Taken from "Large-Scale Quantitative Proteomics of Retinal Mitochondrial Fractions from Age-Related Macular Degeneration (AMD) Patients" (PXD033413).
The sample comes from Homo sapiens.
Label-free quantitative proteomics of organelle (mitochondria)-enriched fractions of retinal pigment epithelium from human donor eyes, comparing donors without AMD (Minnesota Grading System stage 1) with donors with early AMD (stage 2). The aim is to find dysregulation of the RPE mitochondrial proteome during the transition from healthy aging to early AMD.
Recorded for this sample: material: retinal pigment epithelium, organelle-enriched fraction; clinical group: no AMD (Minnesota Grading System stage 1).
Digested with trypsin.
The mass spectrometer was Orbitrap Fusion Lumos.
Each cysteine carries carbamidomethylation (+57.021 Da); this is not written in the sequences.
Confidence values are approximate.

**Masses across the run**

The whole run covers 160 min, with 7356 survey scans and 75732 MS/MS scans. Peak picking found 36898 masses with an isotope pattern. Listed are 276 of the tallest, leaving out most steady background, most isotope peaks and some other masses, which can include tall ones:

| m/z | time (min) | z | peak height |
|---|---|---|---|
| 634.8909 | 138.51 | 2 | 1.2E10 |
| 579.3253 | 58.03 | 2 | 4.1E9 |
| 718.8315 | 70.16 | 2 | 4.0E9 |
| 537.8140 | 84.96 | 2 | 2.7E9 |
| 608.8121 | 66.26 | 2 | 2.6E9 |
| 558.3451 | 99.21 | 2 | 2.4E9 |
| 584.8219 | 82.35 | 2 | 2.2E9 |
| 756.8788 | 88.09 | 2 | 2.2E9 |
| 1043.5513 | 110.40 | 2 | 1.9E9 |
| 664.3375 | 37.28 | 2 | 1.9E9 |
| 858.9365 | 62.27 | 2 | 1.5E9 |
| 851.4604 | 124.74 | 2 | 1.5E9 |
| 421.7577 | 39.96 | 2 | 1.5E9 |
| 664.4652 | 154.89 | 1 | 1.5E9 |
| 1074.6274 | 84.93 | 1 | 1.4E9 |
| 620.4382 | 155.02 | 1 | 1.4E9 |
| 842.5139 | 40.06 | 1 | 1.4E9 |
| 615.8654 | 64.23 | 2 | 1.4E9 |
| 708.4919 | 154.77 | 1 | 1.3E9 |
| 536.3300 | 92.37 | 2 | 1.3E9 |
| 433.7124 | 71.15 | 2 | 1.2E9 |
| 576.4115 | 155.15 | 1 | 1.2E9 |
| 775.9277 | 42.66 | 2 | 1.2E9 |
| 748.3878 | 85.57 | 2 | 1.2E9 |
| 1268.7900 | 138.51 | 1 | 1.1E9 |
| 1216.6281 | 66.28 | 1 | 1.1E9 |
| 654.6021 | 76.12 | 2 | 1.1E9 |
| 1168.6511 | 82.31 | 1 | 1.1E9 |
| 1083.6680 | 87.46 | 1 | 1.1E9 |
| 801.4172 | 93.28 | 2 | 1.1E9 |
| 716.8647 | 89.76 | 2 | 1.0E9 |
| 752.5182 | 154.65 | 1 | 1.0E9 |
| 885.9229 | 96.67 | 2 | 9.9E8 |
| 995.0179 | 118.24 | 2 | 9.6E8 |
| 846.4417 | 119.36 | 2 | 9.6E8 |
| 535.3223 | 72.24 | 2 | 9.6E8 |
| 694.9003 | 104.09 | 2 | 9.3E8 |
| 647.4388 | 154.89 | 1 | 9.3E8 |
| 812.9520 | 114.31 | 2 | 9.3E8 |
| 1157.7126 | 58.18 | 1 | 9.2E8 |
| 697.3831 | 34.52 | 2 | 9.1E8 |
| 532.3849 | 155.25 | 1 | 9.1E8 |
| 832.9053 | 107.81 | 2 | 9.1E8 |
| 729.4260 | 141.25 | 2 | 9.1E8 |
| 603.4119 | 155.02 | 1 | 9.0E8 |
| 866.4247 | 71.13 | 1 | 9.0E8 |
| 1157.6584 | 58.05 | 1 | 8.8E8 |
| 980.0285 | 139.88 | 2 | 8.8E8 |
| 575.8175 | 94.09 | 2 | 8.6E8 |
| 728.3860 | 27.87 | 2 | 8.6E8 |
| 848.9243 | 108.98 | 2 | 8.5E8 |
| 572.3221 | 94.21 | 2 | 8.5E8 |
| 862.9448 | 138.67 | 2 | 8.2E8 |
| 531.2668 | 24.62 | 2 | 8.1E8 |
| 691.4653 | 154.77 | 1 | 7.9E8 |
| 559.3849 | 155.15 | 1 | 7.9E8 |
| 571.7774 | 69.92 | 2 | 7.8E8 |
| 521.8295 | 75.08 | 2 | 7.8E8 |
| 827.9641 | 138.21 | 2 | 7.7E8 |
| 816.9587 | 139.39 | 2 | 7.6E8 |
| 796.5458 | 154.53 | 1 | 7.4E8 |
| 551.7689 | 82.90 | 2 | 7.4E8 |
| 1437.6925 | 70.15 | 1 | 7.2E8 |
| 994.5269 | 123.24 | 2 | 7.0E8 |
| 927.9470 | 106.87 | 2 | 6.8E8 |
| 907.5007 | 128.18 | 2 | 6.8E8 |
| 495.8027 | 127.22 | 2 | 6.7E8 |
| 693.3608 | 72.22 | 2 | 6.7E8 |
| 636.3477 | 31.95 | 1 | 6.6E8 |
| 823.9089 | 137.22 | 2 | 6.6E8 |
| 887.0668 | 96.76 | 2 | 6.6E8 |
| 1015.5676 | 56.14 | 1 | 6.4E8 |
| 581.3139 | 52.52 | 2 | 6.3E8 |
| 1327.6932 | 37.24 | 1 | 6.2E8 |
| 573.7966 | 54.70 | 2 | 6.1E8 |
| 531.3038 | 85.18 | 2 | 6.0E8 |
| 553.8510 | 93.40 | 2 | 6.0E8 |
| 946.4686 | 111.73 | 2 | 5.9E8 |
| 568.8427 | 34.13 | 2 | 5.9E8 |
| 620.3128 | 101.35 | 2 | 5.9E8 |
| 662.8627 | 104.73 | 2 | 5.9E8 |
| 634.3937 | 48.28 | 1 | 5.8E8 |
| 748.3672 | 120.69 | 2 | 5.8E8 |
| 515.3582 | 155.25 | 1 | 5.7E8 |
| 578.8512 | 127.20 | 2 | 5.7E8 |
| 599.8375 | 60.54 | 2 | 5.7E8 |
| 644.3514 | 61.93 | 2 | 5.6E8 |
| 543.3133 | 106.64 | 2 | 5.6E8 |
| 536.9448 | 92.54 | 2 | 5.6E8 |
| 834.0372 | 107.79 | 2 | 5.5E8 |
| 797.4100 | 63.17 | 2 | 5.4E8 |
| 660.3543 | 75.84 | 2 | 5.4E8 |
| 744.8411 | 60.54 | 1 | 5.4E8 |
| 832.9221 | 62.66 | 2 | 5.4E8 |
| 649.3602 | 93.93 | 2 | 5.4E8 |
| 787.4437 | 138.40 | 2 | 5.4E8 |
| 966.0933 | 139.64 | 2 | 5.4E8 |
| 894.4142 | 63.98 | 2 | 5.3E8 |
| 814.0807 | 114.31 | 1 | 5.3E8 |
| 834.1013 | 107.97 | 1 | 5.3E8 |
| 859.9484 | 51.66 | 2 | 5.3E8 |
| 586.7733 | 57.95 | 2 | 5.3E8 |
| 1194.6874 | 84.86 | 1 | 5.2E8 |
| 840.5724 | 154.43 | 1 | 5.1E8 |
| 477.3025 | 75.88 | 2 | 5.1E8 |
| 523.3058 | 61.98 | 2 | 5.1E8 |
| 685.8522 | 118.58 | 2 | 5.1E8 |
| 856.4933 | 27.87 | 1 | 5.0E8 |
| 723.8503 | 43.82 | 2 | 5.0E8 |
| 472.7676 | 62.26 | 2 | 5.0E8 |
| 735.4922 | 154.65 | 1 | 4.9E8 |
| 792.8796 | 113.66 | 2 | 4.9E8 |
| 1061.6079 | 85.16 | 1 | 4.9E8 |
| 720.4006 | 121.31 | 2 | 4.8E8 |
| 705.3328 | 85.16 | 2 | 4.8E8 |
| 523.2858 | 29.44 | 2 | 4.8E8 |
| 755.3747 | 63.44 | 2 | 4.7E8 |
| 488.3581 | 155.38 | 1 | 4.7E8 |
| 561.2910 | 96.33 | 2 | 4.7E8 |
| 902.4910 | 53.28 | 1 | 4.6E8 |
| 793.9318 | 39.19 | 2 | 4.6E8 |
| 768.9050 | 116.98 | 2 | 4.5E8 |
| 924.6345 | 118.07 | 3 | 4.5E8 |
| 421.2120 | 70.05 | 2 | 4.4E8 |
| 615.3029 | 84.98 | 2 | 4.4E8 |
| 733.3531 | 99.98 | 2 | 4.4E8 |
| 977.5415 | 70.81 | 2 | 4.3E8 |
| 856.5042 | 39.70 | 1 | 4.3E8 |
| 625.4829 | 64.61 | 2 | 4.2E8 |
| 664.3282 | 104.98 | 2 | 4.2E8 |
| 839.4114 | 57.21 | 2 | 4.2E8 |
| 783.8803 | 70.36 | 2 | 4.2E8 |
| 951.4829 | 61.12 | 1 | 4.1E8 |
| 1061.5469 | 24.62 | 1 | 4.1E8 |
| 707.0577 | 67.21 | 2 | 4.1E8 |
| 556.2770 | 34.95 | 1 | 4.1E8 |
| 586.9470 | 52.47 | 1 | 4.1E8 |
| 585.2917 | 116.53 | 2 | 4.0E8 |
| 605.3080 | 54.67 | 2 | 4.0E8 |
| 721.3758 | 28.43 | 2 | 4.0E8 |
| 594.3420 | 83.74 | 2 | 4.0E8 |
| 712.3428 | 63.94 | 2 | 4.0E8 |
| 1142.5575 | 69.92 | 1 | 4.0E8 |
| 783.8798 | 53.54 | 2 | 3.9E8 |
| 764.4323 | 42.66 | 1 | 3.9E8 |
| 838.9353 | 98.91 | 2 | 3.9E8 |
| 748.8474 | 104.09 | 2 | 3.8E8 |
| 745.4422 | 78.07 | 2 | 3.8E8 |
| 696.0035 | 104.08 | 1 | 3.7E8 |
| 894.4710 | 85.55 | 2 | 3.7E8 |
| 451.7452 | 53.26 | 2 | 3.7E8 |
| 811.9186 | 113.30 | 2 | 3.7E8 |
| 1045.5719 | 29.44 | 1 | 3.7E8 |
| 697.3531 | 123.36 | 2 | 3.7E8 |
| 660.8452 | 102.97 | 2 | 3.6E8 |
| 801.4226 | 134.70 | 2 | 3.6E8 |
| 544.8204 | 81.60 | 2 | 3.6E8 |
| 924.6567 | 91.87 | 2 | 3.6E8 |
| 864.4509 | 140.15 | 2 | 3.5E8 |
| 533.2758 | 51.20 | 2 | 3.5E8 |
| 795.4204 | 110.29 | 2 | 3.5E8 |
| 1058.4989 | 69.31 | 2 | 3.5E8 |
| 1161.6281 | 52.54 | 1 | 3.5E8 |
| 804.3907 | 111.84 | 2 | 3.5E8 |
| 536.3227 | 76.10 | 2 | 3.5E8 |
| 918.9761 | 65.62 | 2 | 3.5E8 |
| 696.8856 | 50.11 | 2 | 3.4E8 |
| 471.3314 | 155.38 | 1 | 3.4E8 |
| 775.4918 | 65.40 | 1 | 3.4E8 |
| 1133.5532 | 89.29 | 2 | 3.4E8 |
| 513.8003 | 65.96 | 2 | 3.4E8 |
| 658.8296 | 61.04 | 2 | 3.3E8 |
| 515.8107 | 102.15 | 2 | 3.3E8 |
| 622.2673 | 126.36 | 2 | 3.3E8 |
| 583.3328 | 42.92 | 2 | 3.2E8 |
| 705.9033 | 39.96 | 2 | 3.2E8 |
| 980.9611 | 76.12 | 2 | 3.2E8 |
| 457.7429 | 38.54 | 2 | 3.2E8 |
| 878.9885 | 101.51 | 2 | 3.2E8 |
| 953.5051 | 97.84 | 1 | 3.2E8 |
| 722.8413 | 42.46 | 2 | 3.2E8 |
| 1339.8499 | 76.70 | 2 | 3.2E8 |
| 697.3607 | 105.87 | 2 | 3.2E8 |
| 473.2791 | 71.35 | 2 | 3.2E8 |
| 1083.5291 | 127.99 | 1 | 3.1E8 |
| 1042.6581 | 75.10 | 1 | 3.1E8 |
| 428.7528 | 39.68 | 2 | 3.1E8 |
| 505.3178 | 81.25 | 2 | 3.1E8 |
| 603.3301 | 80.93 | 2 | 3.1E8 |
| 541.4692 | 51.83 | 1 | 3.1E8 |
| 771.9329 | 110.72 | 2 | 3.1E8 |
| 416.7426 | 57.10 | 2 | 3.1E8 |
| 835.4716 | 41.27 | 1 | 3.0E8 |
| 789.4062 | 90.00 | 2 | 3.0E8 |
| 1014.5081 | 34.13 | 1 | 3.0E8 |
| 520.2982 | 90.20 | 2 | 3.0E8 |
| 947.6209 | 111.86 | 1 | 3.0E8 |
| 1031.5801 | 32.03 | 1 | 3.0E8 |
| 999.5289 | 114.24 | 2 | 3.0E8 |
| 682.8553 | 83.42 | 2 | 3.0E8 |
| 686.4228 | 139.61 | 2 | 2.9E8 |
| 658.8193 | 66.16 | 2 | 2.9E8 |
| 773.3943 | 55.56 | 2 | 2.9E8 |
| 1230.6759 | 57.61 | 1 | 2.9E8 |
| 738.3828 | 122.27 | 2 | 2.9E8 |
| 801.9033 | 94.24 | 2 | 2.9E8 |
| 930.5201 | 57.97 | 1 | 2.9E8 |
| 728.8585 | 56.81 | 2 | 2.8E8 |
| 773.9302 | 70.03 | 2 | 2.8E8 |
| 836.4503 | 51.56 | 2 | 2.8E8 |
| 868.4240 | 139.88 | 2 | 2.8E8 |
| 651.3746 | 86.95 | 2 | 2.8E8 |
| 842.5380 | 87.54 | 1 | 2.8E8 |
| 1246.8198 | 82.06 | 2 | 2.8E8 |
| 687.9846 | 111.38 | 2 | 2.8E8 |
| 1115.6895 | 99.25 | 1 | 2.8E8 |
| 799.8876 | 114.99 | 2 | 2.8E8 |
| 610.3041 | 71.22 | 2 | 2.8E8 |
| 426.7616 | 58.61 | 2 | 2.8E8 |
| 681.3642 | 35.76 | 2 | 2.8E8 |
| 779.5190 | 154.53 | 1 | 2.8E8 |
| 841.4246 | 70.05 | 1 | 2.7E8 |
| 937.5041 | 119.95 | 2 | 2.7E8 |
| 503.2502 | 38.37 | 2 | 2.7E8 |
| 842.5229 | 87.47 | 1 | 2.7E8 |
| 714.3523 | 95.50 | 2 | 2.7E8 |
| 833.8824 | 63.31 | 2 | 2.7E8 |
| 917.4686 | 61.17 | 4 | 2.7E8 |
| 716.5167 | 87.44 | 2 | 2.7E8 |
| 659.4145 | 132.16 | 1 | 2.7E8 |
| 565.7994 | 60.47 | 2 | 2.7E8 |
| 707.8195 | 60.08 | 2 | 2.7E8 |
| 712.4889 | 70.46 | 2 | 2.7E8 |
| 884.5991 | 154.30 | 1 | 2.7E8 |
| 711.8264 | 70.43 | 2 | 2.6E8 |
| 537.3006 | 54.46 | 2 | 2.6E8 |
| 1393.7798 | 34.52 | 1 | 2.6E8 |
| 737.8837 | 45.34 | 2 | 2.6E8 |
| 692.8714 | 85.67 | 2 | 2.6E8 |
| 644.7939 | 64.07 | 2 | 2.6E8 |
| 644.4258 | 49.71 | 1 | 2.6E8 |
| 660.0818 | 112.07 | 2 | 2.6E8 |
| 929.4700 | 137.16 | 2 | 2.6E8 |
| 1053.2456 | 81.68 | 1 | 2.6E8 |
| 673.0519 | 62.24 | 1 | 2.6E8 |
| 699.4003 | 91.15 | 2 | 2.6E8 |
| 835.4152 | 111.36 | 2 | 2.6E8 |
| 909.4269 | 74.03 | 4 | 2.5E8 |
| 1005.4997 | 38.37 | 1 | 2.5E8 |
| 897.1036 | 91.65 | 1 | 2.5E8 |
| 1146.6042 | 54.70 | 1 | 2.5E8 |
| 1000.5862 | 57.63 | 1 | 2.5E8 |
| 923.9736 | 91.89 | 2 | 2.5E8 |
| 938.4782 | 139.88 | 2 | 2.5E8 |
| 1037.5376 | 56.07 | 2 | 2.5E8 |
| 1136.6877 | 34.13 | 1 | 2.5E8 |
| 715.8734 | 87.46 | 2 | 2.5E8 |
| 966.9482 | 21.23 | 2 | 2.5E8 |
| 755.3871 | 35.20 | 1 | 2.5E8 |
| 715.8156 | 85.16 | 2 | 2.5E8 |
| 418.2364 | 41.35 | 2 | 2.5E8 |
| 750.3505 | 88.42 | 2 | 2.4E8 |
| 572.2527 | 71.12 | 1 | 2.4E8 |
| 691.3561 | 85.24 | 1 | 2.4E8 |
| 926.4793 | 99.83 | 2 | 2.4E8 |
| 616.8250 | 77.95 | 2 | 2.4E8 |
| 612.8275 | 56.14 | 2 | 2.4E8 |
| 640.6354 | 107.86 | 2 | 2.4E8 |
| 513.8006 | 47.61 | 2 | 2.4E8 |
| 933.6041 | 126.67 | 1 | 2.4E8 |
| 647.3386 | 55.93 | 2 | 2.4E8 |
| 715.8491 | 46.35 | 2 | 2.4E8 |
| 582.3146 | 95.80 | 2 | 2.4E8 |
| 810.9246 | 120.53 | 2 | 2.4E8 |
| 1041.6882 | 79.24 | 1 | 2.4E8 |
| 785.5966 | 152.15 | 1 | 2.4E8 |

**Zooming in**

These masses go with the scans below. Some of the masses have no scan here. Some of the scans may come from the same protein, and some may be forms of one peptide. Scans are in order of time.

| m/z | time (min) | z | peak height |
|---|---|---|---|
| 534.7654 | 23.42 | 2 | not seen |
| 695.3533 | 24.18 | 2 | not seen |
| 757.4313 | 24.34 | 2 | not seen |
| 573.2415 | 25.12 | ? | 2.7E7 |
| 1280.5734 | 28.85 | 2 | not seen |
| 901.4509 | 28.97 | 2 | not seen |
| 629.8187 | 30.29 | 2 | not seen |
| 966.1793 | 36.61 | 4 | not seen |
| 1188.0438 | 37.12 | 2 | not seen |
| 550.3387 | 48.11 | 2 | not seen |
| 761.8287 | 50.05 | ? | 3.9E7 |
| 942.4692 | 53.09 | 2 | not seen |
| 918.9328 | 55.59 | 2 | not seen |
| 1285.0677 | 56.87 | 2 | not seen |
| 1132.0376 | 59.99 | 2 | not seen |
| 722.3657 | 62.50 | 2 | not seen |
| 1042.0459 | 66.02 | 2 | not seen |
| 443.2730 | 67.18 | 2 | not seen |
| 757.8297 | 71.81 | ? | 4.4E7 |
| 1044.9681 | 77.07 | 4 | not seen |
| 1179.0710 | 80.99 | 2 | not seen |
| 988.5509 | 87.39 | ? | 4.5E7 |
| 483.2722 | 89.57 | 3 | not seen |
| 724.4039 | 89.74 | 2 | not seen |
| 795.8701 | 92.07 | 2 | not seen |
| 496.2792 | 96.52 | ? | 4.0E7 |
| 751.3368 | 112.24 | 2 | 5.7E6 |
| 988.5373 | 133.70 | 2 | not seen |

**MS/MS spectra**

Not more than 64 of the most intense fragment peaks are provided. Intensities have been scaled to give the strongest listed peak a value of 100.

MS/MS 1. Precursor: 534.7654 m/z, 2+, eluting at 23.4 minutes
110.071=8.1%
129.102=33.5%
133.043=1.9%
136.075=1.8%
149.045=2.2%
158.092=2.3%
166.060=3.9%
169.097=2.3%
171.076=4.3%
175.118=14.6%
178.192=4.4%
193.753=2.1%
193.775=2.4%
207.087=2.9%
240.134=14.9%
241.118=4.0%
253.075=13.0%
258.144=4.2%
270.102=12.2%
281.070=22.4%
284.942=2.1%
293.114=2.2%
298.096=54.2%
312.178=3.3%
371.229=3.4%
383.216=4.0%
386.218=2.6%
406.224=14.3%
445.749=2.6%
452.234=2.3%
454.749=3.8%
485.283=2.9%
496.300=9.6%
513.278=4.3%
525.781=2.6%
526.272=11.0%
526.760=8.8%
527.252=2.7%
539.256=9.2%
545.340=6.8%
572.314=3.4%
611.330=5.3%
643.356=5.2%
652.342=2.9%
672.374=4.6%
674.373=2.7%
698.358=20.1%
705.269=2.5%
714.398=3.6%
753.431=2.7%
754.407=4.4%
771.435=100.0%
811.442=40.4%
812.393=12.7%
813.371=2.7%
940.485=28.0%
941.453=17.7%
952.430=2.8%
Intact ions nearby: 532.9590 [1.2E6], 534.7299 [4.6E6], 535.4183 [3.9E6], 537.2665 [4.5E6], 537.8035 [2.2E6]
Fragment ions: 175.118 = y1 +R; 545.340 = y5; 771.435 = y7 +PE; 386.218 = y7 2+; 454.749 = y8 2+ +H; 298.096 = b2 +CH; 158.092 = y1-NH3; 753.431 = y7-H2O; 754.407 = y7-NH3; 445.749 = y8-H2O 2+; 133.043 = a1; 270.102 = a2; 371.229 = internal AVTV; 110.071 = imm H
Ranking:
1. CHPEAVTVR (99%)

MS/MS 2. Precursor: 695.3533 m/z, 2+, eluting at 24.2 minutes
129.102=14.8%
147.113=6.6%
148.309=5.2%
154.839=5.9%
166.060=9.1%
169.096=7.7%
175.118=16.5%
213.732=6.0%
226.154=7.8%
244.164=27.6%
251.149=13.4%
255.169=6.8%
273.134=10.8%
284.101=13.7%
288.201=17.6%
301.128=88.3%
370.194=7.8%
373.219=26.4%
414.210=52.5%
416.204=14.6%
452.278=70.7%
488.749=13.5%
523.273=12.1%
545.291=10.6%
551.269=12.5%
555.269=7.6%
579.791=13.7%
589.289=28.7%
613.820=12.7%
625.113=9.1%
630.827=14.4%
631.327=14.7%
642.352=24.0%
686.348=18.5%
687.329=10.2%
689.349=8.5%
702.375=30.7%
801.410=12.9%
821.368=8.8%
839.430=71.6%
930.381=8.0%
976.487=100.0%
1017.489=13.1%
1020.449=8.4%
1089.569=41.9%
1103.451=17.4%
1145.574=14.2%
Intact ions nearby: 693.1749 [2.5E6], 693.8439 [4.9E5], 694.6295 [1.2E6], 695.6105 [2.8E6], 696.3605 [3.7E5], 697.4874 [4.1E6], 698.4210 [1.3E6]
Fragment ions: 175.118 = y1 +R; 373.219 = y3 +PT; 589.289 = y5 +SE; 702.375 = y6 +I; 839.430 = y7 +H; 976.487 = y8 +H; 488.749 = y8 2+; 1089.569 = y9 +I; 545.291 = y9 2+; 613.820 = y10 2+ +H; 301.128 = b2 +YH; 414.210 = b3 +I; 551.269 = b4 +H; 801.410 = b6 +HI; 1017.489 = b8 +SE; 273.134 = a2; 523.273 = a4; 686.348 = parent-H2O 2+; 251.149 = internal HI
Ranking:
1. YHIHHISEPTR (99%)

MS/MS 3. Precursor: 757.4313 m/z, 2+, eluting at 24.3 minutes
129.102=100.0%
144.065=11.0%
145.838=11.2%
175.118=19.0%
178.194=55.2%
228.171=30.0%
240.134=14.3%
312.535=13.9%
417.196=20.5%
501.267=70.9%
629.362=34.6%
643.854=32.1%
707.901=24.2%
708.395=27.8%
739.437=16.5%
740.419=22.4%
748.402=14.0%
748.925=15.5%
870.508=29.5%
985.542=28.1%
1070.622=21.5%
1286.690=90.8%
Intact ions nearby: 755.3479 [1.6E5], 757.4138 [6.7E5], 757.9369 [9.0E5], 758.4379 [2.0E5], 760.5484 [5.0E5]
Fragment ions: 501.267 = y4; 629.362 = y5 +K; 870.508 = y7 +IQ; 1070.622 = y9 +SL; 1286.690 = y11 +SE; 643.854 = y11 2+; 707.901 = y12 2+ +K; 228.171 = b2 +VK; 129.102 = y1-H2O; 739.437 = b7-H2O; 740.419 = b7-NH3; 748.925 = parent-NH3 2+; 417.196 = internal SESL
Ranking:
1. VKSESLIQKPQEK (99%)

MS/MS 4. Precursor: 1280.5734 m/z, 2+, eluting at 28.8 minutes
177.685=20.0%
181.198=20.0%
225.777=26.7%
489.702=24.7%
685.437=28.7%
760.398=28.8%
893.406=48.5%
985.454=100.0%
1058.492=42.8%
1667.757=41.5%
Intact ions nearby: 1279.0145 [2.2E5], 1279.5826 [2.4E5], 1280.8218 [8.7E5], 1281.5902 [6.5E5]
Fragment ions: 985.454 = y10; 1667.757 = y16; 1058.492 = y20 2+; 893.406 = b8
Ranking:
1. ISEDPDVHPEAEQQPGPESGEGQK (60%)

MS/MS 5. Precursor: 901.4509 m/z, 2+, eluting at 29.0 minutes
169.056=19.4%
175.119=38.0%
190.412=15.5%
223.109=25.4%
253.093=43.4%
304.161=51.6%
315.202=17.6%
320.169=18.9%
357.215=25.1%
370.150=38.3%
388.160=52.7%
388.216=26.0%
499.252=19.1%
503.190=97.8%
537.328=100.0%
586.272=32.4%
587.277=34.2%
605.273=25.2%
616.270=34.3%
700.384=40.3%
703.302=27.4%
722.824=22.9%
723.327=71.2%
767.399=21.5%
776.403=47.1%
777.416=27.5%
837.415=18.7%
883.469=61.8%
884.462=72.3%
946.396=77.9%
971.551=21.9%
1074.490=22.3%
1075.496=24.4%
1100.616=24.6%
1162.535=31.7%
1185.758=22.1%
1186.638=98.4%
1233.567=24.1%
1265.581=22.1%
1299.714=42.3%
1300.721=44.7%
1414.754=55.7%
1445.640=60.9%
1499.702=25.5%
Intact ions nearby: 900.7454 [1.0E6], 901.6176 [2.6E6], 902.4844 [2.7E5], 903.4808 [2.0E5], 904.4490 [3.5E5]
Fragment ions: 537.328 = y4; 700.384 = y5 +Y; 971.551 = y8 +ASL; 1186.638 = y10 +SQ; 1299.714 = y11 +L; 1414.754 = y12 +D; 776.403 = y13 2+ +H; 388.160 = b3 +SYH; 503.190 = b4 +D; 616.270 = b5 +L; 703.302 = b6 +S; 1265.581 = b11; 1499.702 = b13 +PH; 883.469 = y7-NH3; 767.399 = y13-H2O 2+; 370.150 = b3-H2O; 223.109 = a2; 253.093 = internal HD; 1300.721 = y11 M+1
Ranking:
1. SYHDLSQASLYPHRK (99%)

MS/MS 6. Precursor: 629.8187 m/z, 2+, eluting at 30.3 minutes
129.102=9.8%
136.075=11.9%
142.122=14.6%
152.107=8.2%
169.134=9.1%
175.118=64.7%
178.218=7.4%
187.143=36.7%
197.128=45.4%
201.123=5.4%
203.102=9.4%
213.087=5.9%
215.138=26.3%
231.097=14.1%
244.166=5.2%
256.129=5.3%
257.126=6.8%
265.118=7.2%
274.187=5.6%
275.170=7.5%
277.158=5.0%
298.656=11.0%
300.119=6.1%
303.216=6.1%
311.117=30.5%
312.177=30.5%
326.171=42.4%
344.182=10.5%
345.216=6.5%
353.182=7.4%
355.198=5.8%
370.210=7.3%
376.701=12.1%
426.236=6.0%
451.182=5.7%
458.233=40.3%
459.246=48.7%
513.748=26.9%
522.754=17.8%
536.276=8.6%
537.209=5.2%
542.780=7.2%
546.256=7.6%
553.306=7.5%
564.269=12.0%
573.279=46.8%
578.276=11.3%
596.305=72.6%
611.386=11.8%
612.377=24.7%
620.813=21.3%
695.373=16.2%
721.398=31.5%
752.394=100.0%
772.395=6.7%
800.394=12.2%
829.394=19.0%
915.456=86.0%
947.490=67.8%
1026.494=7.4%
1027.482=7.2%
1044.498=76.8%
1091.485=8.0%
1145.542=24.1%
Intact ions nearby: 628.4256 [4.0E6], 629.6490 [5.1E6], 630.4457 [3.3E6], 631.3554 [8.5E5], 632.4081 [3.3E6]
Fragment ions: 175.118 = y1 +R; 312.177 = y2 +H; 459.246 = y3 +F; 596.305 = y4 +H; 695.373 = y5 +V; 752.394 = y6 +G; 376.701 = y6 2+; 915.456 = y7 +Y; 458.233 = y7 2+; 1044.498 = y8 +E; 522.754 = y8 2+; 1145.542 = y9 +T; 573.279 = y9 2+; 215.138 = b2 +LT; 344.182 = b3 +E; 564.269 = b5 +YG; 800.394 = b7 +VH; 1026.494 = y8-H2O; 1027.482 = y8-NH3; 513.748 = y8-H2O 2+; 197.128 = b2-H2O; 326.171 = b3-H2O; 546.256 = b5-H2O; 187.143 = a2; 772.395 = a7; 620.813 = parent-H2O 2+; 203.102 = internal TE-CO; 213.087 = internal TE-H2O; 231.097 = internal TE; 451.182 = internal TEYG; 136.075 = imm Y
Ranking:
1. LTEYGVHFHR (99%)

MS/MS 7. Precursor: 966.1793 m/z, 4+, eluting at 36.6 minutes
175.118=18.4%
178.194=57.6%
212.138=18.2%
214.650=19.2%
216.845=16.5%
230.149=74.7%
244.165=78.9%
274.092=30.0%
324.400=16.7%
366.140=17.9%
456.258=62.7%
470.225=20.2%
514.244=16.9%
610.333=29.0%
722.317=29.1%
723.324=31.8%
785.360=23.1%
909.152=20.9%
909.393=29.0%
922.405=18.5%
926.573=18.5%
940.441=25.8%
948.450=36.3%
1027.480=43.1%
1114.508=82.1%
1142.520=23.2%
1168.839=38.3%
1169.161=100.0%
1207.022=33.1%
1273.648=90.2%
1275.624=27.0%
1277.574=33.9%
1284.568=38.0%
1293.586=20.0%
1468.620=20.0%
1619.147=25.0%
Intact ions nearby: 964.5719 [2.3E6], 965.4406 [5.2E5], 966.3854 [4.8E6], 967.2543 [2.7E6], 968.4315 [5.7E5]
Fragment ions: 244.165 = y2 +PK; 610.333 = y5 +HQT; 940.441 = y8 +SQD; 1027.480 = y9 +S; 514.244 = y9 2+; 1114.508 = y10 +S; 1277.574 = y11 +Y; 1619.147 = y29 2+; 1168.839 = y32 3+ +PGI; 230.149 = b2 +TK; 1142.520 = b21 2+; 1207.022 = b22 2+ +E; 212.138 = b2-H2O; 1284.568 = b24-NH3 2+; 470.225 = internal PGISD
Ranking:
1. TKKPGISDVTDYSDRGDSDMDEATYSSSQDHQTPK (90%)

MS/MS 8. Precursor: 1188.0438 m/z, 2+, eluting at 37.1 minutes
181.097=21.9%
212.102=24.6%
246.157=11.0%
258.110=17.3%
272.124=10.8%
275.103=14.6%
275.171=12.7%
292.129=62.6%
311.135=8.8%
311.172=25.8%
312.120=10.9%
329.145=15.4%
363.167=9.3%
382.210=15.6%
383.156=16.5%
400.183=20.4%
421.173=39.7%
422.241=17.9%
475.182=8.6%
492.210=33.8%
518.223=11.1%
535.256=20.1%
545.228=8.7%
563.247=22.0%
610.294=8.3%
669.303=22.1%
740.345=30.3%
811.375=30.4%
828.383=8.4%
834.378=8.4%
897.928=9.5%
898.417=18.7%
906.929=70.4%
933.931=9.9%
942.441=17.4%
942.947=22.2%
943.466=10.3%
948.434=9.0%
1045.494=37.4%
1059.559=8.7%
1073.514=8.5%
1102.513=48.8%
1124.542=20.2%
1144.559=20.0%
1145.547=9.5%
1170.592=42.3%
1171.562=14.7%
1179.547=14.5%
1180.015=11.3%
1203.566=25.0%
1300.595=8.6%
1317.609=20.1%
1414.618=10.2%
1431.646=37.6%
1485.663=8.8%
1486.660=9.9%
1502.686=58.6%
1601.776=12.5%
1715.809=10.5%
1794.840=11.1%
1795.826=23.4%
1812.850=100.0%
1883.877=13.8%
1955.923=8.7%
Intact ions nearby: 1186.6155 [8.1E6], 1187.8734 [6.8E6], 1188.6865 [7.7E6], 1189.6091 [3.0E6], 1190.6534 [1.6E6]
Fragment ions: 275.171 = y3 +GAK; 422.241 = y4 +F; 669.303 = y6 +SC; 740.345 = y7 +A; 811.375 = y8 +A; 948.434 = y9 +H; 1045.494 = y10 +P; 1102.513 = y11 +G; 1203.566 = y12 +T; 1317.609 = y13 +N; 1431.646 = y14 +N; 1502.686 = y15 +A; 1601.776 = y16 +V; 1715.809 = y17 +N; 1812.850 = y18 +P; 906.929 = y18 2+; 1883.877 = y19 +A; 942.441 = y19 2+; 292.129 = b2 +YQ; 421.173 = b3 +E; 492.210 = b4 +A; 563.247 = b5 +A; 1300.595 = y13-NH3; 1414.618 = y14-NH3; 1485.663 = y15-NH3; 1794.840 = y18-H2O; 1795.826 = y18-NH3; 897.928 = y18-H2O 2+; 898.417 = y18-NH3 2+; 933.931 = y19-NH3 2+; 275.103 = b2-NH3; 475.182 = b4-NH3; 545.228 = b5-H2O; 535.256 = a5; 1179.547 = parent-NH3 2+; 212.102 = internal PN; 258.110 = internal QE; 272.124 = internal EAA; 311.135 = internal QEA-H2O; 311.172 = internal PNV; 329.145 = internal QEA; 382.210 = internal APNV; 400.183 = internal QEAA; 610.294 = internal PNVANN; 942.947 = y19 2+ M+1; 1486.660 = y15-NH3 M+1
Ranking:
1. YQEAAPNVANNTGPHAASCFGAK (99%)

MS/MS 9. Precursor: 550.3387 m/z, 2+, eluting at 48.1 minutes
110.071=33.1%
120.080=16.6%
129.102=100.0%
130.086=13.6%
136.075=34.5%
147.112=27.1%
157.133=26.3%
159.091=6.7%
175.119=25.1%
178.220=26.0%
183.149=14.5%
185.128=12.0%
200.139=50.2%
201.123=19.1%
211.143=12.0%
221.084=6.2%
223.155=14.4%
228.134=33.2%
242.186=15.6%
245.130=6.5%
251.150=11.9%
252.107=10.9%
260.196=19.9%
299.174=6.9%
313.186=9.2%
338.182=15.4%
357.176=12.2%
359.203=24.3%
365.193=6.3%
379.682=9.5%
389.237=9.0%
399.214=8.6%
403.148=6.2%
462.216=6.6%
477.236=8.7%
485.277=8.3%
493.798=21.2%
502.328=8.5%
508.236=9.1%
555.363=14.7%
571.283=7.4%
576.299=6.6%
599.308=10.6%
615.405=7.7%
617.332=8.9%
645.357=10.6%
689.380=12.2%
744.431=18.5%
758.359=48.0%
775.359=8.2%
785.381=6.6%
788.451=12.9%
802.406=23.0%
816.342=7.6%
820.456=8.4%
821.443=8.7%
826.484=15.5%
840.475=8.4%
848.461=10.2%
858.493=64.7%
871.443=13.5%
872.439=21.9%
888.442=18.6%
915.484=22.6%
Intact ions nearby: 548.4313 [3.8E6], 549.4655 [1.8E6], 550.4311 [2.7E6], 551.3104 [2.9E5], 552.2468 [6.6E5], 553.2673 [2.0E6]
Fragment ions: 147.112 = y1 +K; 260.196 = y2 +I; 389.237 = y3 +E; 502.328 = y4 +L; 615.405 = y5 +L; 858.493 = y7 +NE; 493.798 = y8 2+ +K; 242.186 = b2 +LK; 485.277 = b4 +NE; 840.475 = b7 +LLE; 129.102 = y1-H2O; 130.086 = y1-NH3
Ranking:
1. LKNELLEIK (99%)
Likely co-fragmented peptide: ALQVLVDQSK, 2+, precursor 550.82. Ions: 185.128 = b2; 313.186 = b3; 576.299 = y5; 689.380 = y6; 788.451 = y7

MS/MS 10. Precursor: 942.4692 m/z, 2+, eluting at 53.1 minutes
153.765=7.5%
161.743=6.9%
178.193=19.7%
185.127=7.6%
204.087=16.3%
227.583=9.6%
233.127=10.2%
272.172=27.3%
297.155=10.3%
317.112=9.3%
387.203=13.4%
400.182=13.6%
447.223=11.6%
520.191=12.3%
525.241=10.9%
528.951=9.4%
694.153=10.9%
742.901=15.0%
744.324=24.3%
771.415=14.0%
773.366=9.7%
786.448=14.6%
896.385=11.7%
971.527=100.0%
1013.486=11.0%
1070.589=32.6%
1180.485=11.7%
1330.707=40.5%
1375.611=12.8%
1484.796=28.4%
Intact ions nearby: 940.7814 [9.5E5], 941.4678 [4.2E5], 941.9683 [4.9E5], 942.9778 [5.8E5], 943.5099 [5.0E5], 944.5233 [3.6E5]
Fragment ions: 272.172 = y2 +PR; 786.448 = y8; 971.527 = y10 +GQ; 1070.589 = y11 +V; 1330.707 = y13 +PY; 1484.796 = y15 +PG; 742.901 = y15 2+; 771.415 = y16 2+ +G; 896.385 = b10-NH3
Ranking:
1. NGNGGPGPYVGQAGTATLPR (90%)

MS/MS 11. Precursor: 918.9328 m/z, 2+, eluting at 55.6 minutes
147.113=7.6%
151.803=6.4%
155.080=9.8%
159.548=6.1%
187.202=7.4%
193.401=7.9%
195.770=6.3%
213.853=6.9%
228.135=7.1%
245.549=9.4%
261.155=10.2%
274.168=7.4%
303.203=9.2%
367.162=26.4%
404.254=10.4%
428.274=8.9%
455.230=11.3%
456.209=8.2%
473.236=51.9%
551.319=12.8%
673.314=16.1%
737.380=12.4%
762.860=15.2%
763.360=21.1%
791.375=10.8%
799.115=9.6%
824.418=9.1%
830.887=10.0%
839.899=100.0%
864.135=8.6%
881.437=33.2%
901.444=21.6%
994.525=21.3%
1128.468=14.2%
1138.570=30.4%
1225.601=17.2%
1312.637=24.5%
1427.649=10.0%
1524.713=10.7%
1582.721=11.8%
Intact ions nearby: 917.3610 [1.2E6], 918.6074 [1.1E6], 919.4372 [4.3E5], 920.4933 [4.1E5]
Fragment ions: 147.113 = y1 +K; 303.203 = y3 +GV; 404.254 = y4 +T; 551.319 = y5 +F; 737.380 = y7 +GE; 824.418 = y8 +S; 881.437 = y9 +G; 994.525 = y10 +L; 1138.570 = y12 +GS; 1225.601 = y13 +S; 1312.637 = y14 +S; 1427.649 = y15 +D; 1524.713 = y16 +P; 762.860 = y16 2+; 791.375 = y17 2+ +G; 839.899 = y18 2+ +P; 830.887 = y18-H2O 2+; 228.135 = a3; 155.080 = internal PG; 367.162 = internal PGPD; 763.360 = y16 2+ M+1
Ranking:
1. GTPGPDSSGSLGSGEFTGVK (99%)

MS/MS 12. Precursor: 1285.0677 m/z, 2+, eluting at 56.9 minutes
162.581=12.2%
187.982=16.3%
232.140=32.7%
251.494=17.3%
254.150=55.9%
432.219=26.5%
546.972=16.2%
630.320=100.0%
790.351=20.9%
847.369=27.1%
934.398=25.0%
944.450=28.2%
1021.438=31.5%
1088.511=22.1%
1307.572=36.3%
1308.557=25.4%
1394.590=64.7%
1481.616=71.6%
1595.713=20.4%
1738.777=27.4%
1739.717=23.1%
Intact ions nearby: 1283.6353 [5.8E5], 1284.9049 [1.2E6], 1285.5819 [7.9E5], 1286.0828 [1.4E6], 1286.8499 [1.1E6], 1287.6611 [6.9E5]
Fragment ions: 232.140 = y2 +GR; 432.219 = y4 +AE; 630.320 = y6 +PT; 790.351 = y7 +C; 847.369 = y8 +G; 934.398 = y9 +S; 1021.438 = y10 +S; 1307.572 = y13 +GTQ; 1394.590 = y14 +S; 1481.616 = y15 +S; 1738.777 = y18 +GSL; 1088.511 = b11; 254.150 = b3-H2O
Ranking:
1. GTLLDSDEGSLSSGTQSSGCPTAEGR (90%)

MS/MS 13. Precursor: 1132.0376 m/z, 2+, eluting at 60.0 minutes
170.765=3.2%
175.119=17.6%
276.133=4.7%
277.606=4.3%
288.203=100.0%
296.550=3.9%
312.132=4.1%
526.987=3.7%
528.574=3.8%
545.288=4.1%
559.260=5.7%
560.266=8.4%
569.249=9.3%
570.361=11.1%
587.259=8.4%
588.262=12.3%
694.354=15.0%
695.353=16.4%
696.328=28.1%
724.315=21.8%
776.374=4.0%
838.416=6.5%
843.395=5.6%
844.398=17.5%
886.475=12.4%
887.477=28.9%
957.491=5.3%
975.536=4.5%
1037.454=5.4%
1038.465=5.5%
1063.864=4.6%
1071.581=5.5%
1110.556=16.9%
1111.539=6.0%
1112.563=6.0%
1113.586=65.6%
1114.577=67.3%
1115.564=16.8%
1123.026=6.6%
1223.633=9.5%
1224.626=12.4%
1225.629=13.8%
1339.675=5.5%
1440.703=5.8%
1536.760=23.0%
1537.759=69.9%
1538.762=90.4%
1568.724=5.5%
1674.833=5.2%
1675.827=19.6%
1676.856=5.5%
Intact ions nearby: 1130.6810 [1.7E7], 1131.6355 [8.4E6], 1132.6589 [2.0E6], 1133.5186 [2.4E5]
Fragment ions: none made
Ranking: unidentified

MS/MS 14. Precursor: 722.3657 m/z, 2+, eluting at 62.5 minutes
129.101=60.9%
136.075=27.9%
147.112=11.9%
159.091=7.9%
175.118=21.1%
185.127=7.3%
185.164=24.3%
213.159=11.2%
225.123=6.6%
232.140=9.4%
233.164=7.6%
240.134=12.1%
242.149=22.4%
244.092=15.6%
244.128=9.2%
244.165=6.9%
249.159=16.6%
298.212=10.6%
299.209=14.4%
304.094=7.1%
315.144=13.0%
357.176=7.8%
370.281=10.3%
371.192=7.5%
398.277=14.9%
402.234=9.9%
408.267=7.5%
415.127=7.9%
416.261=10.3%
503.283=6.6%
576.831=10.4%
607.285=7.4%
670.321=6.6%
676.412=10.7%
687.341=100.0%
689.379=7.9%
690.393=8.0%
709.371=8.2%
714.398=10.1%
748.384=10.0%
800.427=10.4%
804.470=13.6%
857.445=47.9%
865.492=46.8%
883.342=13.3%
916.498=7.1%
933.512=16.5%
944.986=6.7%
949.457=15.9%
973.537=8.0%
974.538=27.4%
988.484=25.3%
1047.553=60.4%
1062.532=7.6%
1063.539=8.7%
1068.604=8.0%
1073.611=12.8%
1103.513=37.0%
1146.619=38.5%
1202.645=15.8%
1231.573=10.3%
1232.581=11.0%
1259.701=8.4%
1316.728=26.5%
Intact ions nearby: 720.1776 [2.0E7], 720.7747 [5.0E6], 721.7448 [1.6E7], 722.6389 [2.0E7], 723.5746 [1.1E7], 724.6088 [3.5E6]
Fragment ions: 175.118 = y1 +R; 232.140 = y2 +G; 687.341 = y7; 800.427 = y8 +L; 857.445 = y9 +G; 988.484 = y10 +M; 1103.513 = y11 +D; 1231.573 = y12 +Q; 213.159 = b2 +VL; 670.321 = y7-NH3; 607.285 = y12-H2O 2+; 185.164 = a2; 304.094 = internal DMG; 357.176 = internal LQD; 1232.581 = y12 M+1
Ranking:
1. VLQDMGLPTGAEGR (99%)

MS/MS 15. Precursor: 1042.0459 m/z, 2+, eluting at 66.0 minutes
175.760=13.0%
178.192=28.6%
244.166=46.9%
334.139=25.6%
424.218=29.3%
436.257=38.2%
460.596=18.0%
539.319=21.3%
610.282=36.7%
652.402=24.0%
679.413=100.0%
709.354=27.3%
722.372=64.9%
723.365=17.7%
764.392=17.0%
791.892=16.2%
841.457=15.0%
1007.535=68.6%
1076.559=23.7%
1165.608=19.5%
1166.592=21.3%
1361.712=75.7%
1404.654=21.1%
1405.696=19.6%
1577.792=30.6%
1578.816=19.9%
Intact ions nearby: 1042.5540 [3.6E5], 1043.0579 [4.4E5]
Fragment ions: 244.166 = y2 +PK; 679.413 = y6; 1007.535 = y9 +PCA; 1165.608 = y11 +SA; 1361.712 = y13 +PV; 1577.792 = y15 +TD; 722.372 = b6; 1076.559 = b10; 436.257 = internal PPLQ
Ranking:
1. KTYITDPVSAPCAPPLQPK (90%)

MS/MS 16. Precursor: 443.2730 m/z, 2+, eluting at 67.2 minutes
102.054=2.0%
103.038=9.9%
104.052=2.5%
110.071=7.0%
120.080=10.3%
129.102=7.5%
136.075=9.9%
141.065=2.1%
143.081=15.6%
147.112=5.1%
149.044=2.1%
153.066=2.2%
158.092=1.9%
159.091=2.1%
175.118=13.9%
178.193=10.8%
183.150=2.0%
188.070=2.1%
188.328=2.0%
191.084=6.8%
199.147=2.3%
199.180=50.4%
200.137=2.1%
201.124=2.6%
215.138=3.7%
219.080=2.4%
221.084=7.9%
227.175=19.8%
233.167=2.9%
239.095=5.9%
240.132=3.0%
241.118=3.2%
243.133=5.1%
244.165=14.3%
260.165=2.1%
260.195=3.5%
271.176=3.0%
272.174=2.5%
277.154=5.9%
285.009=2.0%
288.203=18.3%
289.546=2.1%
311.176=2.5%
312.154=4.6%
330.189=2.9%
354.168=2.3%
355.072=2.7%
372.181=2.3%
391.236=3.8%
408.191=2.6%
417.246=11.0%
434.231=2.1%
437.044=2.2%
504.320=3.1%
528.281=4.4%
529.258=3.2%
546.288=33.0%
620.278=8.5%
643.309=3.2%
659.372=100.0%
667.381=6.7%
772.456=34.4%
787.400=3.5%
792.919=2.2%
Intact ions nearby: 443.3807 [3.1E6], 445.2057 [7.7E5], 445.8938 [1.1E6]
Fragment ions: 175.118 = y1 +R; 288.203 = y2 +L; 417.246 = y3 +E; 546.288 = y4 +E; 659.372 = y5 +L; 330.189 = y5 2+; 772.456 = y6 +L; 227.175 = b2 +LL; 158.092 = y1-NH3; 271.176 = y2-NH3; 528.281 = y4-H2O; 529.258 = y4-NH3; 199.180 = a2; 215.138 = internal LE-CO; 243.133 = internal LE; 102.054 = imm E
Ranking:
1. LLLEELR (75%)
2. ILIEELR (15%)
3. LILEELR (5%)
I/L variants: identical fragment masses.

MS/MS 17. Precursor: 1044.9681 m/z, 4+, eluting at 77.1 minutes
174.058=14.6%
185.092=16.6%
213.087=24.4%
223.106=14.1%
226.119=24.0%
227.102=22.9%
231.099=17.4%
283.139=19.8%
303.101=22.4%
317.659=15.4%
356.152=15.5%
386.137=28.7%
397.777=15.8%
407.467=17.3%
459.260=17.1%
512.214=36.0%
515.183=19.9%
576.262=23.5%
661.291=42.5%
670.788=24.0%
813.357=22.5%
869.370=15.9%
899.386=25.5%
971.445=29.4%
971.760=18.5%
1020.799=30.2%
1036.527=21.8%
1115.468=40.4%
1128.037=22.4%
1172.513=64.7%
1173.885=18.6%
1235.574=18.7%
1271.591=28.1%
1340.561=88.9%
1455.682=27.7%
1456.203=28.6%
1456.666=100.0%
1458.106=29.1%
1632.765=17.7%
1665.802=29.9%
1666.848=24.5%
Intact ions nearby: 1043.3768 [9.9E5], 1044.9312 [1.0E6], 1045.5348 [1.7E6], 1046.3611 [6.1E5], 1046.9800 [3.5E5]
Fragment ions: 899.386 = y9; 1115.468 = y11 +SE; 1340.561 = y13 +PQ; 670.788 = y13 2+; 1271.591 = b11; 1455.682 = b13 +PS; 1665.802 = b15 +PL; 226.119 = internal APG; 283.139 = internal PGQ
Ranking:
1. IPNKPEFEDSNPSPLPPDMAPGQSYQPQSESASSSSMDK (60%)

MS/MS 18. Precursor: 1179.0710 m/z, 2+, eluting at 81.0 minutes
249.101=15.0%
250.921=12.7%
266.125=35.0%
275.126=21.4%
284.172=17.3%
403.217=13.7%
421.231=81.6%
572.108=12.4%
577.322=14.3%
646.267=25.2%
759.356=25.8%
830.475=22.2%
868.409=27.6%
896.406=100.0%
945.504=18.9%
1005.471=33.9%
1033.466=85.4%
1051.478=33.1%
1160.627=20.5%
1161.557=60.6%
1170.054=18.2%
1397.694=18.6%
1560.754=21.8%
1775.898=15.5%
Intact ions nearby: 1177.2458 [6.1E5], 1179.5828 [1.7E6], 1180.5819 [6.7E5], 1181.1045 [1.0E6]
Fragment ions: 830.475 = y7; 945.504 = y8 +D; 1775.898 = y16; 266.125 = b2 +HQ; 249.101 = b2-NH3; 868.409 = b16-H2O 2+; 1170.054 = parent-NH3 2+
Ranking:
1. HQSLDSQSENATIDLNSVLER at M+1 (60%)

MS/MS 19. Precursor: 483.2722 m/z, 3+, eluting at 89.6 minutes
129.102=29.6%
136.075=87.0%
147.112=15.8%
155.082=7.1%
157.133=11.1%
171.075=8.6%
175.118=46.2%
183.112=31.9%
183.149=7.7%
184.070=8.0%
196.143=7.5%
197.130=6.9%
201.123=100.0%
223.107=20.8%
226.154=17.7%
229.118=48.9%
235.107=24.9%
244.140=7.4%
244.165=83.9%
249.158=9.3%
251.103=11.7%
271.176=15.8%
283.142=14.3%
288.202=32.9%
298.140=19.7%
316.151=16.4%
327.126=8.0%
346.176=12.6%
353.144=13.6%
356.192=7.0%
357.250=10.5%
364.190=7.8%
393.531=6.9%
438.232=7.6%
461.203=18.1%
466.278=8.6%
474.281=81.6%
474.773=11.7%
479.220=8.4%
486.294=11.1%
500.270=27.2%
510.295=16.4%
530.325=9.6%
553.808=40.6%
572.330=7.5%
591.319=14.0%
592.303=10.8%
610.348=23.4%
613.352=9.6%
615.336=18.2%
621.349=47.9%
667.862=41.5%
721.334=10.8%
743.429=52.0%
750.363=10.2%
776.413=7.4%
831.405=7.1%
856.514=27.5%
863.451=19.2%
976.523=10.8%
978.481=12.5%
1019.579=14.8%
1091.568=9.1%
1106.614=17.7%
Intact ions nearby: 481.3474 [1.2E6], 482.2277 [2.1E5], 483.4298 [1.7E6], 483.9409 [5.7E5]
Fragment ions: 147.112 = y1 +K; 244.165 = y2 +P; 357.250 = y3 +L; 486.294 = y4 +E; 615.336 = y5 +E; 743.429 = y6 +K; 856.514 = y7 +I; 1019.579 = y8 +Y; 510.295 = y8 2+; 1106.614 = y9 +S; 553.808 = y9 2+; 610.348 = y10 2+ +L; 667.862 = y11 2+ +D; 229.118 = b2 +LD; 592.303 = b5 +LSY; 1091.568 = b9; 129.102 = y1-H2O; 226.154 = y2-H2O; 201.123 = a2; 223.107 = internal SY-CO; 251.103 = internal SY; 298.140 = internal DLS-H2O; 316.151 = internal DLS; 346.176 = internal LSY-H2O; 364.190 = internal LSY; 500.270 = internal IKEE; 136.075 = imm Y
Ranking:
1. LDLSYIKEELPK (99%)

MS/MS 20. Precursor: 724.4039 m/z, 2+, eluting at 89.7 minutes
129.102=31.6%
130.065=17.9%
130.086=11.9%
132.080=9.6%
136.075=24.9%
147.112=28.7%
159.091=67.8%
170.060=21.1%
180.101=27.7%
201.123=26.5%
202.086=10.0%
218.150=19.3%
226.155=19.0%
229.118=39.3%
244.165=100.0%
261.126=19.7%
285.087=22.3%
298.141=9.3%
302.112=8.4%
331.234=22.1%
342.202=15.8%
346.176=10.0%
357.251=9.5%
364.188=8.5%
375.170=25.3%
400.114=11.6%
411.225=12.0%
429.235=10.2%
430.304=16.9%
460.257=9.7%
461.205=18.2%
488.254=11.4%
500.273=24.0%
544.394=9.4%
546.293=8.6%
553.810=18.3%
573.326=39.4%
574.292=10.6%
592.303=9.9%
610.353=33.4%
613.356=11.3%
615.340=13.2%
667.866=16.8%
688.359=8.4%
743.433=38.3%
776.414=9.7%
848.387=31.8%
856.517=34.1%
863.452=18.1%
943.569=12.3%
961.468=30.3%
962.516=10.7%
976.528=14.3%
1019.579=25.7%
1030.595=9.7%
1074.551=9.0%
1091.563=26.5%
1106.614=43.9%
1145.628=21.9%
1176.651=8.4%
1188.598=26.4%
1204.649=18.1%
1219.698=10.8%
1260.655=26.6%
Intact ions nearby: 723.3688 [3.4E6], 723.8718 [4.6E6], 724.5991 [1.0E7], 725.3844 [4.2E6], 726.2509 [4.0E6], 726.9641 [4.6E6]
The same neutral mass as scan 19, in a different charge state and at about the same time. Shared peaks include that scan's y5, y6, y7, y8, y9, y9 2+, y10 2+ and y11 2+.
Fragment ions: 147.112 = y1 +K; 244.165 = y2 +P; 357.251 = y3 +L; 615.340 = y5 +EE; 743.433 = y6 +K; 856.517 = y7 +I; 1019.579 = y8 +Y; 1106.614 = y9 +S; 553.810 = y9 2+; 1219.698 = y10 +L; 610.353 = y10 2+; 667.866 = y11 2+ +D; 229.118 = b2 +LD; 342.202 = b3 +L; 429.235 = b4 +S; 592.303 = b5 +Y; 962.516 = b8 +IKE; 1091.563 = b9 +E; 546.293 = b9 2+; 1204.649 = b10 +L; 129.102 = y1-H2O; 130.086 = y1-NH3; 226.155 = y2-H2O; 411.225 = b4-H2O; 574.292 = b5-H2O; 1074.551 = b9-NH3; 201.123 = a2; 1176.651 = a10; 346.176 = internal LSY-H2O; 364.188 = internal LSY; 500.273 = internal IKEE; 136.075 = imm Y
Ranking:
1. LDLSYIKEELPK (99%)

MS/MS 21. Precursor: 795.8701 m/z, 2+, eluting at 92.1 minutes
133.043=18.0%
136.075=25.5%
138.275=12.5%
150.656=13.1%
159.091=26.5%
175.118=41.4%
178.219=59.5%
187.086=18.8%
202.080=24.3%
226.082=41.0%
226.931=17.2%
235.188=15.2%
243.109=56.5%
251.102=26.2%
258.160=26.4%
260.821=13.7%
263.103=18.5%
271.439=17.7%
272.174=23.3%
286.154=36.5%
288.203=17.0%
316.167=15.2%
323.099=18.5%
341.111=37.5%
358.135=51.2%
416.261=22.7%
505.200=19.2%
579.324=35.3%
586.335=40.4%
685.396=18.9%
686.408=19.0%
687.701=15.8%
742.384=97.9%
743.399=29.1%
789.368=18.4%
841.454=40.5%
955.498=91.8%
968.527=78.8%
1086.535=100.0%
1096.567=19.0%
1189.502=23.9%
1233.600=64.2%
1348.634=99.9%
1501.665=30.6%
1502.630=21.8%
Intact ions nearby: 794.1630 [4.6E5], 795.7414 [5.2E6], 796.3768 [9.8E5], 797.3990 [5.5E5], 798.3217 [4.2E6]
Fragment ions: 175.118 = y1 +R; 288.203 = y2 +I; 416.261 = y3 +Q; 579.324 = y4 +Y; 742.384 = y5 +Y; 841.454 = y6 +V; 955.498 = y7 +N; 1086.535 = y8 +M; 1233.600 = y9 +F; 1348.634 = y10 +D; 243.109 = b2 +NQ; 358.135 = b3 +D; 505.200 = b4 +F; 226.082 = b2-NH3; 341.111 = b3-NH3; 263.103 = internal DF; 136.075 = imm Y
Ranking:
1. NQDFMNVYYQIR (99%)

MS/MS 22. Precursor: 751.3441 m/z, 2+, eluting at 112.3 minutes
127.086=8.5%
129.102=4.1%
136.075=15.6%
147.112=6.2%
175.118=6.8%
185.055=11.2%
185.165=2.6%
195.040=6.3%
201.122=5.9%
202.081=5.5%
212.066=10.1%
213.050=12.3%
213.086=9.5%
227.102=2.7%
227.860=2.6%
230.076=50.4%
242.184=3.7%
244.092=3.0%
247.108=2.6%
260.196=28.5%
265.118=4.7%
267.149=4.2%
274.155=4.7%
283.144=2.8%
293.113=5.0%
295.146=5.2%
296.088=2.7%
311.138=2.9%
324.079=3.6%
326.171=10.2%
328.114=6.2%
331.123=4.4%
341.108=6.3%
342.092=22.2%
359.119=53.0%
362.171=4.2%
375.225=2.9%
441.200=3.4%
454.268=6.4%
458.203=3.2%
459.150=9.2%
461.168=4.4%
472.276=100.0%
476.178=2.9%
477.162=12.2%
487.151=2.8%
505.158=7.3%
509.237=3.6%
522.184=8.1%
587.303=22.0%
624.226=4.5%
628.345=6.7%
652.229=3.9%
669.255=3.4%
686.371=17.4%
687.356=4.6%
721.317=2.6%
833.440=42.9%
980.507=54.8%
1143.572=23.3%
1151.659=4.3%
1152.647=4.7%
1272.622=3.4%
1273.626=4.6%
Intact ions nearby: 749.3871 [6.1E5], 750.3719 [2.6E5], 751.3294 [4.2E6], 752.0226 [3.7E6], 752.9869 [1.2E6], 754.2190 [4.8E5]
Fragment ions: 147.112 = y1 +K; 260.196 = y2 +L; 375.225 = y3 +D; 472.276 = y4 +P; 587.303 = y5 +D; 686.371 = y6 +V; 833.440 = y7 +F; 980.507 = y8 +F; 1143.572 = y9 +Y; 1272.622 = y10 +E; 230.076 = b2 +DN; 359.119 = b3 +E; 522.184 = b4 +Y; 669.255 = b5 +F; 129.102 = y1-H2O; 242.184 = y2-H2O; 454.268 = y4-H2O; 212.066 = b2-H2O; 213.050 = b2-NH3; 341.108 = b3-H2O; 342.092 = b3-NH3; 505.158 = b4-NH3; 652.229 = b5-NH3; 202.081 = a2; 331.123 = a3; 213.086 = internal DP; 244.092 = internal NE; 265.118 = internal EY-CO; 267.149 = internal FF-CO; 283.144 = internal YF-CO; 293.113 = internal EY; 295.146 = internal FF; 311.138 = internal YF; 326.171 = internal PDL; 328.114 = internal DPD; 362.171 = internal FVD; 441.200 = internal DPDL; 509.237 = internal FFVD; 136.075 = imm Y; 1273.626 = y10 M+1
Ranking:
1. DNEYFFVDPDLK (99%)

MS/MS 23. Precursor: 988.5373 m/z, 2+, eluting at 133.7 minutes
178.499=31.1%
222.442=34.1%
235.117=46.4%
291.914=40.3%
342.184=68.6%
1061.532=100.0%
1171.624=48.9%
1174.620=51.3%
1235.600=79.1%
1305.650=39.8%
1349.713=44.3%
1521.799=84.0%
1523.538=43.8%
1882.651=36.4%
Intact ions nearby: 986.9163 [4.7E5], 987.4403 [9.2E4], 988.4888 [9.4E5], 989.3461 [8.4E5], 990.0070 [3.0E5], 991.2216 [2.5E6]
Fragment ions: 1061.532 = y9; 1174.620 = y10 +L; 1521.799 = y13 +PHL; 342.184 = b3 +IPM; 235.117 = internal PH
Ranking:
1. IPMLPHLLPDITLTCNK (90%)

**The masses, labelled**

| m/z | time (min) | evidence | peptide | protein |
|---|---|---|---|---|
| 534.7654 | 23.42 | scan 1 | CHPEAVTVR | PTPN13 |
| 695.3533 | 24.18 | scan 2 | YHIHHISEPTR | PTPN13 |
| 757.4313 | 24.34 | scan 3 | VKSESLIQKPQEK | PTPN13 |
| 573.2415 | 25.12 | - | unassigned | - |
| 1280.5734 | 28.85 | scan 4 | ISEDPDVHPEAEQQPGPESGEGQK (uncertain) | TIAM2, if the peptide is right |
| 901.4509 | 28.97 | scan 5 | SYHDLSQASLYPHRK | PTPN13 |
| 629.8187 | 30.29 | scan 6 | LTEYGVHFHR | PTPN13 |
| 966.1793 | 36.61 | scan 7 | TKKPGISDVTDYSDRGDSDMDEATYSSSQDHQTPK | PTPN13 |
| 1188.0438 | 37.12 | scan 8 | YQEAAPNVANNTGPHAASCFGAK | CTNND1 |
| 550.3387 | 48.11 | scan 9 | LKNELLEIK | SYTL4 |
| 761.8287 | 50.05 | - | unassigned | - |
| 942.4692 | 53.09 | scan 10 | NGNGGPGPYVGQAGTATLPR | CTNND1 |
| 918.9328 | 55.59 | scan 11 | GTPGPDSSGSLGSGEFTGVK | EPS15L1 |
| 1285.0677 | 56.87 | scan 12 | GTLLDSDEGSLSSGTQSSGCPTAEGR | TIAM2 |
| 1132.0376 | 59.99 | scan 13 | unassigned | - |
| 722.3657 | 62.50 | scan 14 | VLQDMGLPTGAEGR | ILF3 |
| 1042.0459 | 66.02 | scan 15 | KTYITDPVSAPCAPPLQPK | LPP |
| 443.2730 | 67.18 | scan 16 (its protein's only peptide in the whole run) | LLLEELR (I or L uncertain) | MIA2 (or a close relative) (rests on one peptide) |
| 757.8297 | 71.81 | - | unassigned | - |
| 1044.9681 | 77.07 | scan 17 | IPNKPEFEDSNPSPLPPDMAPGQSYQPQSESASSSSMDK (uncertain) | PTPN13, if the peptide is right |
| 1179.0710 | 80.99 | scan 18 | HQSLDSQSENATIDLNSVLER at M+1 (uncertain) | TIAM2, if the peptide is right |
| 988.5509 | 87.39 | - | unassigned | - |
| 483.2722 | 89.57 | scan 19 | LDLSYIKEELPK | PTPN13 |
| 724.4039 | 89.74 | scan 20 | LDLSYIKEELPK | PTPN13 |
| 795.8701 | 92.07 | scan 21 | NQDFMNVYYQIR | EXOC7 |
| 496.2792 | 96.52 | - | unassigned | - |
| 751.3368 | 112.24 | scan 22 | DNEYFFVDPDLK | PTPN13 |
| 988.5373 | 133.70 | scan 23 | IPMLPHLLPDITLTCNK | PTPN13 |

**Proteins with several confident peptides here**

- Scans 1, 2, 3, 5, 6, 7, 19, 20, 22 and 23: 9 peptides of Tyrosine-protein phosphatase non-receptor type 13 (PTPN13, Q12923). These scans cover residues 324-332, 620-631, 738-749, 773-782, 969-983, 1304-1338, 1753-1763, 1874-1890 and 2130-2142 of its 2485 residues. Scan 17 may belong here too.
- Scans 8 and 10: 2 peptides of Catenin delta-1 (CTNND1, O60716). These scans cover residues 185-204 and 600-622 of its 968 residues.